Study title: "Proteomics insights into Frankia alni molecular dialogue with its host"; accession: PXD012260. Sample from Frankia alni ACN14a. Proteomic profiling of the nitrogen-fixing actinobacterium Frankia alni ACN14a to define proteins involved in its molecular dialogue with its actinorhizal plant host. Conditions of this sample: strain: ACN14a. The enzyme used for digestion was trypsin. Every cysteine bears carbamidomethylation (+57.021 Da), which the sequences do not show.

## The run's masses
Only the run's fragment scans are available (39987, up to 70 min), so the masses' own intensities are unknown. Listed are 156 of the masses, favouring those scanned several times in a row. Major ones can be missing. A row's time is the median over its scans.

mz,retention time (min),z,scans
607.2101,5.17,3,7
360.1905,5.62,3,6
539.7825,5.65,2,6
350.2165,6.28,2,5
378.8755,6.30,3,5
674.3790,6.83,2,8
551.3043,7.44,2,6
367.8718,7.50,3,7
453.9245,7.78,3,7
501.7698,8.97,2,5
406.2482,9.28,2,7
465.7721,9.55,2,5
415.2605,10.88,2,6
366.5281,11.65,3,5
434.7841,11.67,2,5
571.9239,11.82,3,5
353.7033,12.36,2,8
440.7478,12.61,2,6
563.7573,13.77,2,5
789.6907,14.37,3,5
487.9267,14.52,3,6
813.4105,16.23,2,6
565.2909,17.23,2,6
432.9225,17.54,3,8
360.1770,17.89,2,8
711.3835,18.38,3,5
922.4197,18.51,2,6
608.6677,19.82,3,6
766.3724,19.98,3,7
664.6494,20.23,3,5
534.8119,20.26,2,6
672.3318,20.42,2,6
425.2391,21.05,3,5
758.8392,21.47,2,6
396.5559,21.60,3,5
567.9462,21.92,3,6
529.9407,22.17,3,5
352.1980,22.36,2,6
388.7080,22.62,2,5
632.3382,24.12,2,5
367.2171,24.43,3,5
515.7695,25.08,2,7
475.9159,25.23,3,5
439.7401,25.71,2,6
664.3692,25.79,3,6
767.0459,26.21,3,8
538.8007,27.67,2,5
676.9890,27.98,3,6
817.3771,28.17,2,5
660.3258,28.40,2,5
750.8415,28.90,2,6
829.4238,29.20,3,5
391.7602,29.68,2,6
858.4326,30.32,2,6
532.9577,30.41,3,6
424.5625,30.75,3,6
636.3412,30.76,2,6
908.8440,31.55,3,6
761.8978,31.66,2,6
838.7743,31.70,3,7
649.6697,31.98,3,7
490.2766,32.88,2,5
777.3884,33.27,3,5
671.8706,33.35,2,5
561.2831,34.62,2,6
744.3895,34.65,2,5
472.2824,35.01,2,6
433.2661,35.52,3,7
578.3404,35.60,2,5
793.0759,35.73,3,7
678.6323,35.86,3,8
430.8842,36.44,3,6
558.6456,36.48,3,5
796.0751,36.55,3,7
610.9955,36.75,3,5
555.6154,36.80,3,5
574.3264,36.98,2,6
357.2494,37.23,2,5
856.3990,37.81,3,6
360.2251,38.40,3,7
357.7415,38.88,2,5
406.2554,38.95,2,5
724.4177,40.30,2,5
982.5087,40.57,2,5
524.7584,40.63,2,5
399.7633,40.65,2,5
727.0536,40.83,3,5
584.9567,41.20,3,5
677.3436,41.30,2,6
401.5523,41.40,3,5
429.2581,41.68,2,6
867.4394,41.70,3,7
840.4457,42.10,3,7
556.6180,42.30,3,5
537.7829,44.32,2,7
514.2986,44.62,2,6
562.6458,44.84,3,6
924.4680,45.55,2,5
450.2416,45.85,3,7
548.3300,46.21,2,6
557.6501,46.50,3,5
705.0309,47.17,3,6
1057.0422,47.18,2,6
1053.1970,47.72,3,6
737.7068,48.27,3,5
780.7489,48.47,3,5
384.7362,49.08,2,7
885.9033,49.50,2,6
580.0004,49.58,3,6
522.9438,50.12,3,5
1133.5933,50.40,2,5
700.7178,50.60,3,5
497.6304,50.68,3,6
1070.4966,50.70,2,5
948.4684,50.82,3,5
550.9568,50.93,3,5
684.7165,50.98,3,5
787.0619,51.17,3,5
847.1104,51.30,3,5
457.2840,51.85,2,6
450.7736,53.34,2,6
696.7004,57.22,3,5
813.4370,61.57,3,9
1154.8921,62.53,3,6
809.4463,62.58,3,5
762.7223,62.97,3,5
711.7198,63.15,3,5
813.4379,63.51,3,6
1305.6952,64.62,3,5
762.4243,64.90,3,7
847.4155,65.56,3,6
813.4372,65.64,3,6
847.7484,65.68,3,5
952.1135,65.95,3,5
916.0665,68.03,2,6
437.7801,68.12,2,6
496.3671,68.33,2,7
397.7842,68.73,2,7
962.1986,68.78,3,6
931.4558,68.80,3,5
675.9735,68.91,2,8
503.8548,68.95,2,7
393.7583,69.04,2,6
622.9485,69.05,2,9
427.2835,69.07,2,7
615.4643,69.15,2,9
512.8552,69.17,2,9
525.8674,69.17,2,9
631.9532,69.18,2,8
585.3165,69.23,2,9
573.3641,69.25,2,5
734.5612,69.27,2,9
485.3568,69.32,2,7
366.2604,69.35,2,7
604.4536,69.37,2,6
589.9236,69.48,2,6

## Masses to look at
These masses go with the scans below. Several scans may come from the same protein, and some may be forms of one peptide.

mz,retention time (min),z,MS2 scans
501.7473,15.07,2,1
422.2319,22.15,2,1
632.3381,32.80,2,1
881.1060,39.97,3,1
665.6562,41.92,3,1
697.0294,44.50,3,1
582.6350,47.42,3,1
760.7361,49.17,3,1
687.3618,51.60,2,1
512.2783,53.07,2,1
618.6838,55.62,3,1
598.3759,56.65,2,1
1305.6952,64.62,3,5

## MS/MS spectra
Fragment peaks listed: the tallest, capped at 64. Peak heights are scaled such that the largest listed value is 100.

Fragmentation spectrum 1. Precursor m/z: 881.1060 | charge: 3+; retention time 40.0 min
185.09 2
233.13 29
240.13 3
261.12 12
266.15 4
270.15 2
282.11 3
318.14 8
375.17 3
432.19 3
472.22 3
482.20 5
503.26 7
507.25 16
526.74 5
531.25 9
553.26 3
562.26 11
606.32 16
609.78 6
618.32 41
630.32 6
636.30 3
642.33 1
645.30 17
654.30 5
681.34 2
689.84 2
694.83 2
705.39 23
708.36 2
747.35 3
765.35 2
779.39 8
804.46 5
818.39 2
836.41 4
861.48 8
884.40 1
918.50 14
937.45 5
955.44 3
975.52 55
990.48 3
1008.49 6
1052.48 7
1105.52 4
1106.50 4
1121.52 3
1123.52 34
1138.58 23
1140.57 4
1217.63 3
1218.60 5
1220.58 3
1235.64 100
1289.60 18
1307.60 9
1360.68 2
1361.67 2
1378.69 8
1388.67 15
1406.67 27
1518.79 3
Rank 1: APATMAVHGTADPSVPYGGGVVVGSSTR
Match confidence: 99%
From: Esterase/lipase/thioesterase (FRAAL1962, Q0RPC1)
Fragment assignments:
mz,ion
507.25,y5
606.32,y6
705.39,y7
804.46,y8
861.48,y9
918.50,y10
975.52,y11
1138.58,y12
1235.64,y13
618.32,y13 2+
1518.79,y16
240.13,b3
472.22,b5
642.33,b7
779.39,b8
836.41,b9
937.45,b10
1008.49,b11
1123.52,b12
562.26,b12 2+
1220.58,b13
1307.60,b14
654.30,b14 2+
1406.67,b15
1217.63,y13-H2O
1218.60,y13-NH3
990.48,b11-H2O
1105.52,b12-H2O
553.26,b12-H2O 2+
1289.60,b14-H2O
645.30,b14-H2O 2+
1388.67,b15-H2O
694.83,b15-H2O 2+
1378.69,a15
185.09,int PS
233.13,int PY-CO
261.12,int PY
270.15,int PAT
318.14,int PYG
375.17,int ATMA
432.19,int PYGGG
531.25,int PYGGGV

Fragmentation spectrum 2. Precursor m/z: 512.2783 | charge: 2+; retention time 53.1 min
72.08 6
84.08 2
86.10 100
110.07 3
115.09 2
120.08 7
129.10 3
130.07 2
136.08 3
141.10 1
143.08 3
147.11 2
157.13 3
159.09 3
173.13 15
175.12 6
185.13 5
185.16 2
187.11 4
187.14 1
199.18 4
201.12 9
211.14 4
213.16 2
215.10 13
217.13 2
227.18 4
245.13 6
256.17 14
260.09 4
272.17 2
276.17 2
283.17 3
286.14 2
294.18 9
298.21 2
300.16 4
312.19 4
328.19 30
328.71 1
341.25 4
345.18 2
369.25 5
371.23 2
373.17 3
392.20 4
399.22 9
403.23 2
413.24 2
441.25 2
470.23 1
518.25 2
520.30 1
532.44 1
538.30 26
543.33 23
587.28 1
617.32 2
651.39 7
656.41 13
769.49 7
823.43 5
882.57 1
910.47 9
Rank 1: ISGDIPFFK
Match confidence: 99%
From: Type I restriction-modification system, S subunit (FRAAL4993, Q0RFV6)
Fragment assignments:
mz,ion
147.11,y1
294.18,y2
441.25,y3
538.30,y4
651.39,y5
823.43,y7
910.47,y8
201.12,b2
373.17,b4
129.10,y1-H2O
276.17,y2-H2O
173.13,a2
345.18,a4
211.14,int IP
217.13,int PF-CO
245.13,int PF
260.09,int SGD
286.14,int GDI
392.20,int PFF
84.08,K-NH3 immonium
86.10,L/I immonium
120.08,F immonium
Looks chimeric with: AALILPTLGR, charge 2, m/z 512.83; its peaks: b2 143.08, y1 175.12, b3 256.17, b4 369.25, y5 543.33, y6 656.41, y7 769.49, y8 882.57

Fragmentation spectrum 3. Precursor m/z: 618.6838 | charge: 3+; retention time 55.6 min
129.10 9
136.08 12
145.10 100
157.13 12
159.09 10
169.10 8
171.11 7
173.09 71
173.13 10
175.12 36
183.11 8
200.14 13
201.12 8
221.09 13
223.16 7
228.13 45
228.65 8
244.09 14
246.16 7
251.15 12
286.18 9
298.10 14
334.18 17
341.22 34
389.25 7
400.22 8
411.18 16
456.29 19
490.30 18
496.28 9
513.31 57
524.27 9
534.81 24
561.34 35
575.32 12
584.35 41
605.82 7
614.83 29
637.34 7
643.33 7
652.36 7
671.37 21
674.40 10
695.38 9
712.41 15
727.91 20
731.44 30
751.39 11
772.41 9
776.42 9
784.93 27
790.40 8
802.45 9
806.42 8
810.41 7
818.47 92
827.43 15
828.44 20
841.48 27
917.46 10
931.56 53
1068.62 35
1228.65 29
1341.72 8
Rank 1: TALNLLCHLSGIATLTR
Match confidence: 90%
From: Nicotinate-nucleotide pyrophosphorylase [carboxylating] (nadC, Q0RB91)
Fragment assignments:
mz,ion
175.12,y1
389.25,y3
490.30,y4
561.34,y5
731.44,y7
818.47,y8
931.56,y9
1068.62,y10
534.81,y10 2+
1228.65,y11
614.83,y11 2+
1341.72,y12
671.37,y12 2+
727.91,y13 2+
784.93,y14 2+
841.48,y15 2+
173.09,b2
286.18,b3
400.22,b4
605.82,y11-H2O 2+
776.42,y14-NH3 2+
496.28,b5-NH3
145.10,a2
171.11,int GI
173.13,int LS-CO
183.11,int LS-H2O
200.14,int LN-CO
201.12,int LS
223.16,int HL-CO
228.13,int LN
251.15,int HL
298.10,int CH
341.22,int LNL
411.18,int LCH
Looks chimeric with: YGLVAFSSSLDQAGPLAR, charge 3, m/z 617.99; its peaks: b2 221.09, y2 246.16, b3 334.18, y4 456.29, y5 513.31, y6 584.35, y7 712.41, y8 827.43

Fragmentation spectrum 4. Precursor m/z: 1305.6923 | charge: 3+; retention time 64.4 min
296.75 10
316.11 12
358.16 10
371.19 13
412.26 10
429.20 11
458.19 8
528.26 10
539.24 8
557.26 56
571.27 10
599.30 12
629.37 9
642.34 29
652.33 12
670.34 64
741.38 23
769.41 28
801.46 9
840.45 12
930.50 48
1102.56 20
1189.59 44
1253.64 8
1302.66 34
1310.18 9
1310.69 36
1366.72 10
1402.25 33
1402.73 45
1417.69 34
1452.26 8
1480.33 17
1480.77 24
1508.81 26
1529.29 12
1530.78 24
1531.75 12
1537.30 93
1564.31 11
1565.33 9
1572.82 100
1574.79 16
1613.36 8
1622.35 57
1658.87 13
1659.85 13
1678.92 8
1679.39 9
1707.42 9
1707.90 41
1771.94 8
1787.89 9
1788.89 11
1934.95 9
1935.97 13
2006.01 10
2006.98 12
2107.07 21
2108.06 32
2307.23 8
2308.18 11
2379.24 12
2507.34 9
Rank 1: unassigned

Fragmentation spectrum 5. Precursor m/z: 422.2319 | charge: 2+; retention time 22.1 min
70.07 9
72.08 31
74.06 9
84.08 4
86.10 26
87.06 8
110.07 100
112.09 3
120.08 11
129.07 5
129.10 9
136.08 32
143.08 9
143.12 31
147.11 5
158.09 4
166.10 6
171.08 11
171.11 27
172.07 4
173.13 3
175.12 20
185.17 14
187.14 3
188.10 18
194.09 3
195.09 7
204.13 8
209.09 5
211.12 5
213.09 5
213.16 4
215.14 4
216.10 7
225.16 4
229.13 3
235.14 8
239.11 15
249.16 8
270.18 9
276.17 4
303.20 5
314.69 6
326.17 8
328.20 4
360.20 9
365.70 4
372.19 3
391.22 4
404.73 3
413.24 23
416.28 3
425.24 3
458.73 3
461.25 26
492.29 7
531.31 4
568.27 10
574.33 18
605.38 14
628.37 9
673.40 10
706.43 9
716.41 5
Rank 1: NTPDLVGK
Match confidence: 99%
From: Type I restriction-modification system, S subunit (FRAAL4993, Q0RFV6)
Fragment assignments:
mz,ion
147.11,y1
204.13,y2
303.20,y3
416.28,y4
531.31,y5
628.37,y6
314.69,y6 2+
216.10,b2
129.10,y1-H2O
87.06,a1
188.10,a2
326.17,int PDL
425.24,int PDLV
70.07,P immonium
72.08,V immonium
74.06,T immonium
84.08,K-NH3 immonium
86.10,L/I immonium
Looks chimeric with: AVVITGAGR, charge 2, m/z 422.26; its peaks: b2 171.11, y1 175.12, b3 270.18, y4 360.20, y5 461.25, y6 574.33, y7 673.40

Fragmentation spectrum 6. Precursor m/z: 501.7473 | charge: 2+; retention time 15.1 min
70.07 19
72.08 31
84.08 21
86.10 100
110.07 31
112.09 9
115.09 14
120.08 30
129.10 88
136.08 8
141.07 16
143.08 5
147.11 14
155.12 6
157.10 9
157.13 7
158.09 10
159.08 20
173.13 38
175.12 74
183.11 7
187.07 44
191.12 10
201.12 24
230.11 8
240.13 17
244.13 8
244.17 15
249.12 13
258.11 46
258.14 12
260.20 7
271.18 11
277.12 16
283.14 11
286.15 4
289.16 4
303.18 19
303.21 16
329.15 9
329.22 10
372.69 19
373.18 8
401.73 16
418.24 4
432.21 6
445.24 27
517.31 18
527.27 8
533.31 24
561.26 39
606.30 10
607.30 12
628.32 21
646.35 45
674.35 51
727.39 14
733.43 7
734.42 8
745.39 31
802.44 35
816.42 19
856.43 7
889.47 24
Rank 1: ADAALEEQR
Match confidence: 99%
From: Esterase/lipase/thioesterase (FRAAL1962, Q0RPC1)
Fragment assignments:
mz,ion
175.12,y1
303.18,y2
561.26,y4
674.35,y5
745.39,y6
816.42,y7
187.07,b2
258.11,b3
329.15,b4
158.09,y1-NH3
286.15,y2-NH3
159.08,a2
230.11,a3
86.10,L/I immonium
112.09,R-NH3 immonium
Looks chimeric with: LSGVEVDRK, charge 2, m/z 501.78; its peaks: y1 147.11, b2 201.12, b3 258.14, y2 303.21, y3 418.24, y4 517.31, y5 646.35, y7 802.44, y8 889.47

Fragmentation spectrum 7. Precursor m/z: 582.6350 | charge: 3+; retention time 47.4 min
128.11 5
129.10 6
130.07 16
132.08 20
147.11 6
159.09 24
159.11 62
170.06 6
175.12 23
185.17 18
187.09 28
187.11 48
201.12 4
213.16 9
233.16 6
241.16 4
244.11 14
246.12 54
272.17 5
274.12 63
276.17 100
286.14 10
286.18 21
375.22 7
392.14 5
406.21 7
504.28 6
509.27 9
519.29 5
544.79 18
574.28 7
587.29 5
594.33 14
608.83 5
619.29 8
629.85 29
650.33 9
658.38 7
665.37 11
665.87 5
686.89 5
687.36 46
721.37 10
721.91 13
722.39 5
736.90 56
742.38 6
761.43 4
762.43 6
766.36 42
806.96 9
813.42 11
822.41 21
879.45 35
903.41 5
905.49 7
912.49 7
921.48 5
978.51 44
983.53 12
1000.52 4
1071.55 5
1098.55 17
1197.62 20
Rank 1: SWVDAVAGTGAAIRDTR
Match confidence: 99%
From: Nicotinate-nucleotide pyrophosphorylase [carboxylating] (nadC, Q0RB91)
Fragment assignments:
mz,ion
175.12,y1
276.17,y2
509.27,y10 2+
544.79,y11 2+
594.33,y12 2+
629.85,y13 2+
687.36,y14 2+
736.90,y15 2+
274.12,b2
1000.52,y10-NH3
1071.55,y11-NH3
246.12,a2
286.14,int VDA
159.09,W immonium

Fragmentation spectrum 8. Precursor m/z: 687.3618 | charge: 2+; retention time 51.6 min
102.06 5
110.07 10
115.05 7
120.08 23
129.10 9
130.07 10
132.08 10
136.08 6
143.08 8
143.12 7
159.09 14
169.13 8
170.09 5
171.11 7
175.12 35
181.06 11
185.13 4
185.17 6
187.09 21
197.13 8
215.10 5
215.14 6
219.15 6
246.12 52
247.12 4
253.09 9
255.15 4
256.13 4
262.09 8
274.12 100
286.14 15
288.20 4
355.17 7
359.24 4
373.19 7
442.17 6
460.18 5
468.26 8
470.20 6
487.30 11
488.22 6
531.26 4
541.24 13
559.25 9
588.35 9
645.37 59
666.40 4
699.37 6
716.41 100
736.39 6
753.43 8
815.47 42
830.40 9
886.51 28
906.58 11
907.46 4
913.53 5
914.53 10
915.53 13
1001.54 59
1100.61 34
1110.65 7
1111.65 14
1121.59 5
Rank 1: SWVDAVAGTGAAIR
Match confidence: 99%
From: Nicotinate-nucleotide pyrophosphorylase [carboxylating] (nadC, Q0RB91)
Fragment assignments:
mz,ion
175.12,y1
288.20,y2
359.24,y3
487.30,y5
588.35,y6
645.37,y7
716.41,y8
815.47,y9
886.51,y10
1001.54,y11
1100.61,y12
274.12,b2
373.19,b3
488.22,b4
559.25,b5
470.20,b4-H2O
541.24,b5-H2O
246.12,a2
531.26,a5
143.08,int AA
143.12,int AV-CO
171.11,int AV
185.13,int AI
215.10,int VD
286.14,int VDA
159.09,W immonium

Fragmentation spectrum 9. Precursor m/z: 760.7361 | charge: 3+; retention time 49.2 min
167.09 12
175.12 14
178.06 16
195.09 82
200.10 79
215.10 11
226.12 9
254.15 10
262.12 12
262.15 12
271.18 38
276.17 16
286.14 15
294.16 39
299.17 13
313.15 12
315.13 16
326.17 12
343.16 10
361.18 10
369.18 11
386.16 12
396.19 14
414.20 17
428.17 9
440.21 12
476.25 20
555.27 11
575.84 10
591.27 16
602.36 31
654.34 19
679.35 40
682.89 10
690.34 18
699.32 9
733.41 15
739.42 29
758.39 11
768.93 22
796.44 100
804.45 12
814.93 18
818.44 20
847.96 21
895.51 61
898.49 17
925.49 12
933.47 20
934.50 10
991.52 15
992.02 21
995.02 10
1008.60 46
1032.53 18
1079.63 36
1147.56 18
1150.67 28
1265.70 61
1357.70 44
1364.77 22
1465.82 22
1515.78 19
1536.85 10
Rank 1: AGAVDATSAATVDAALVGHGALVSR
Match confidence: 99%
From: Nicotinate-nucleotide pyrophosphorylase [carboxylating] (nadC, Q0RB91)
Fragment assignments:
mz,ion
175.12,y1
262.15,y2
602.36,y6
739.42,y7
796.44,y8
895.51,y9
1008.60,y10
1079.63,y11
1150.67,y12
575.84,y12 2+
1265.70,y13
1364.77,y14
682.89,y14 2+
1465.82,y15
733.41,y15 2+
1536.85,y16
768.93,y16 2+
804.45,y17 2+
847.96,y18 2+
898.49,y19 2+
991.52,y21 2+
200.10,b3
299.17,b4
414.20,b5
925.49,y20-NH3 2+
396.19,b5-H2O
271.18,a4
215.10,int VD
286.14,int AVD
343.16,int GAVD
992.02,y21 2+ M+1
Looks chimeric with: GHVFNVLGTPLDVDKVDAETR, charge 3, m/z 761.40; its peaks: b2 195.09, b3 294.16, y4 476.25, b5 555.27, y5 591.27, b6 654.34, y6 690.34, y7 818.44, y8 933.47, y9 1032.53, y10 1147.56, y12 1357.70

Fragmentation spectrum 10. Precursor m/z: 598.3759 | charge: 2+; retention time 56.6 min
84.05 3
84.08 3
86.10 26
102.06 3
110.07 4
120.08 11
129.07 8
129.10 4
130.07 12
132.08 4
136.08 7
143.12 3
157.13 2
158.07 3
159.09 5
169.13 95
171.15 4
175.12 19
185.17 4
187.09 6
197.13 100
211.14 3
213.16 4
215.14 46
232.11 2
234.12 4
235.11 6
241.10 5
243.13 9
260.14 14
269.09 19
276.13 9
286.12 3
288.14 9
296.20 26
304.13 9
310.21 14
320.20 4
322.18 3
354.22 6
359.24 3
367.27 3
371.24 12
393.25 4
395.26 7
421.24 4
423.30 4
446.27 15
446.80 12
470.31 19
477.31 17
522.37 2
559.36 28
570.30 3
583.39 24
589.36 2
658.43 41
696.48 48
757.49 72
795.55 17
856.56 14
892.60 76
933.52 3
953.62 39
Rank 1: EIPVVVLSALR
Match confidence: 99%
From: Nitroreductase (FRAAL2197, Q0RNP0)
Fragment assignments:
mz,ion
175.12,y1
359.24,y3
446.27,y4
559.36,y5
658.43,y6
757.49,y7
856.56,y8
953.62,y9
477.31,y9 2+
243.13,b2
322.18,b3-H2O
421.24,b4-H2O
102.06,a1
215.14,a2
296.20,int PVV
310.21,int IPV
84.05,E-H2O immonium
86.10,L/I immonium

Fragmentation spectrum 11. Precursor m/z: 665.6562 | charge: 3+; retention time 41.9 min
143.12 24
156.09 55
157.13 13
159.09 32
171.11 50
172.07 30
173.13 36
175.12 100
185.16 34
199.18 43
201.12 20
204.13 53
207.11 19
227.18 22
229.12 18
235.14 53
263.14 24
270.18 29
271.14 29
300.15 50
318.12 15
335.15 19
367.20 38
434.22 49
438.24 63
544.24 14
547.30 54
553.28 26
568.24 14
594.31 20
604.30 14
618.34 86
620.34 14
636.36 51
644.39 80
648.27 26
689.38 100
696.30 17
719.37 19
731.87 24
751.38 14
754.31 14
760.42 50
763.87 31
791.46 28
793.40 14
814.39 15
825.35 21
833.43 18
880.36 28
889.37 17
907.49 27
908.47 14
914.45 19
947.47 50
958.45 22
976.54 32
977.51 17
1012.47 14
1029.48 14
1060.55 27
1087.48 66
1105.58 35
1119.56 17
Rank 1: VYATGHSNGAEFAAALVCR via the M+1 peak
Match confidence: 99%
From: Esterase/lipase/thioesterase (FRAAL1962, Q0RPC1)
Fragment assignments:
mz,ion
175.12,y1
335.15,y2
434.22,y3
547.30,y4
618.34,y5
689.38,y6
760.42,y7
907.49,y8
263.14,b2
958.45,b10
1087.48,b11
544.24,b11 2+
318.12,y2-NH3
235.14,a2

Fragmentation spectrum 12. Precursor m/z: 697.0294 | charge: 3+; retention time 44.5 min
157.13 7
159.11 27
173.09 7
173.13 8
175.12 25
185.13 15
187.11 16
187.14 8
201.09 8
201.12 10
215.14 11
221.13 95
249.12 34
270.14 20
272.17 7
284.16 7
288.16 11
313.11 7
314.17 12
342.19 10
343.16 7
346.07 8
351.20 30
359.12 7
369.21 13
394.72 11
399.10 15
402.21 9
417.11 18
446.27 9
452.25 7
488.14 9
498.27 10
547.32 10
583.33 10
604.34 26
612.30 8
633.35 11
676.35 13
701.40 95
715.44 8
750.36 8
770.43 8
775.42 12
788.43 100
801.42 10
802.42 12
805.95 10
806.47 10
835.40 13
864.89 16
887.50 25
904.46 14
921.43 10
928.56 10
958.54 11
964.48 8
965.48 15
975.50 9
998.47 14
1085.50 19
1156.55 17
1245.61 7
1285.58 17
Rank 1: SVTVTLTAADGDAVSPGTTVAR
Match confidence: 99%
From: Nicotinate-nucleotide pyrophosphorylase [carboxylating] (nadC, Q0RB91)
Fragment assignments:
mz,ion
175.12,y1
446.27,y4
547.32,y5
604.34,y6
701.40,y7
351.20,y7 2+
788.43,y8
394.72,y8 2+
887.50,y9
958.54,y10
1245.61,y13
801.42,y17 2+
187.11,b2
288.16,b3
342.19,y7-H2O 2+
270.14,b3-H2O
369.21,b4-H2O
159.11,a2
173.09,int TA
173.13,int VT-CO
187.14,int TL-CO
201.12,int VT
215.14,int TL
284.16,int VSP
343.16,int GDAV
359.12,int ADGD

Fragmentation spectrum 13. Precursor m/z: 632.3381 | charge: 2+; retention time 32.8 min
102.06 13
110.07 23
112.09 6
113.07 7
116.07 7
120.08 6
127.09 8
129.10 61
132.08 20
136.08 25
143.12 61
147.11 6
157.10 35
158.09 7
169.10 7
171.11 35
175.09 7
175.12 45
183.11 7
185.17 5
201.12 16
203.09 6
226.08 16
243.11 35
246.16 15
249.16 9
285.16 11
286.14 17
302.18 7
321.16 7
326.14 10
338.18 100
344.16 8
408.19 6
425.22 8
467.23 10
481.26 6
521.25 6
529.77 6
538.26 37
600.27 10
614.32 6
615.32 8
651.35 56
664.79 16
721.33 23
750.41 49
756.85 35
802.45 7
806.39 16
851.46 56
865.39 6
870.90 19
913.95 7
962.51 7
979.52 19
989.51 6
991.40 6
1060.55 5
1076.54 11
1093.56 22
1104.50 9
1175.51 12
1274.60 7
Rank 1: AVNQTVIAEYR
Match confidence: 99%
From: Nitroreductase (FRAAL2197, Q0RNP0)
Fragment assignments:
mz,ion
175.12,y1
338.18,y2
467.23,y3
538.26,y4
651.35,y5
750.41,y6
851.46,y7
979.52,y8
1093.56,y9
171.11,b2
285.16,b3
158.09,y1-NH3
321.16,y2-NH3
481.26,y8-H2O 2+
1076.54,y9-NH3
143.12,a2
183.11,int TV-H2O
201.12,int TV
243.11,int NQ
326.14,int NQT-H2O
344.16,int NQT
102.06,E immonium
112.09,R-NH3 immonium
136.08,Y immonium

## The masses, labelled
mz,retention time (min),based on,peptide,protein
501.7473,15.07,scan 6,ADAALEEQR,Esterase/lipase/thioesterase (Q0RPC1)
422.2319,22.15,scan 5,NTPDLVGK,"Type I restriction-modification system, S subunit (Q0RFV6)"
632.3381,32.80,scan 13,AVNQTVIAEYR,Nitroreductase (Q0RNP0)
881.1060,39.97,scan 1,APATMAVHGTADPSVPYGGGVVVGSSTR,Esterase/lipase/thioesterase (Q0RPC1)
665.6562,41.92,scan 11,VYATGHSNGAEFAAALVCR via the M+1 peak,Esterase/lipase/thioesterase (Q0RPC1)
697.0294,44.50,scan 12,SVTVTLTAADGDAVSPGTTVAR,nadC
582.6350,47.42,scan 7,SWVDAVAGTGAAIRDTR,nadC
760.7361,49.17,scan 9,AGAVDATSAATVDAALVGHGALVSR,nadC
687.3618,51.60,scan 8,SWVDAVAGTGAAIR,nadC
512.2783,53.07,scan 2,ISGDIPFFK,"Type I restriction-modification system, S subunit (Q0RFV6)"
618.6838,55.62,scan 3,TALNLLCHLSGIATLTR,nadC
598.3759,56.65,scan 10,EIPVVVLSALR,Nitroreductase (Q0RNP0)
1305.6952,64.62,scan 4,unlabelled,-

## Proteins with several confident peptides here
- Scans 1, 6 and 11: 3 peptides of Esterase/lipase/thioesterase (FRAAL1962, Q0RPC1). These scans cover residues 94-102, 161-179 and 202-229 of its 323 residues.
- Scans 2 and 5: 2 peptides of Type I restriction-modification system, S subunit (FRAAL4993, Q0RFV6). These scans cover residues 56-64 and 308-315 of its 443 residues.
- Scans 3, 7, 8, 9 and 12: 5 peptides of Nicotinate-nucleotide pyrophosphorylase [carboxylating] (nadC, Q0RB91). These scans cover residues 77-101, 123-144 and 158-191 of its 358 residues.
- Scans 10 and 13: 2 peptides of Nitroreductase (FRAAL2197, Q0RNP0). These scans cover residues 16-26 and 168-178 of its 178 residues.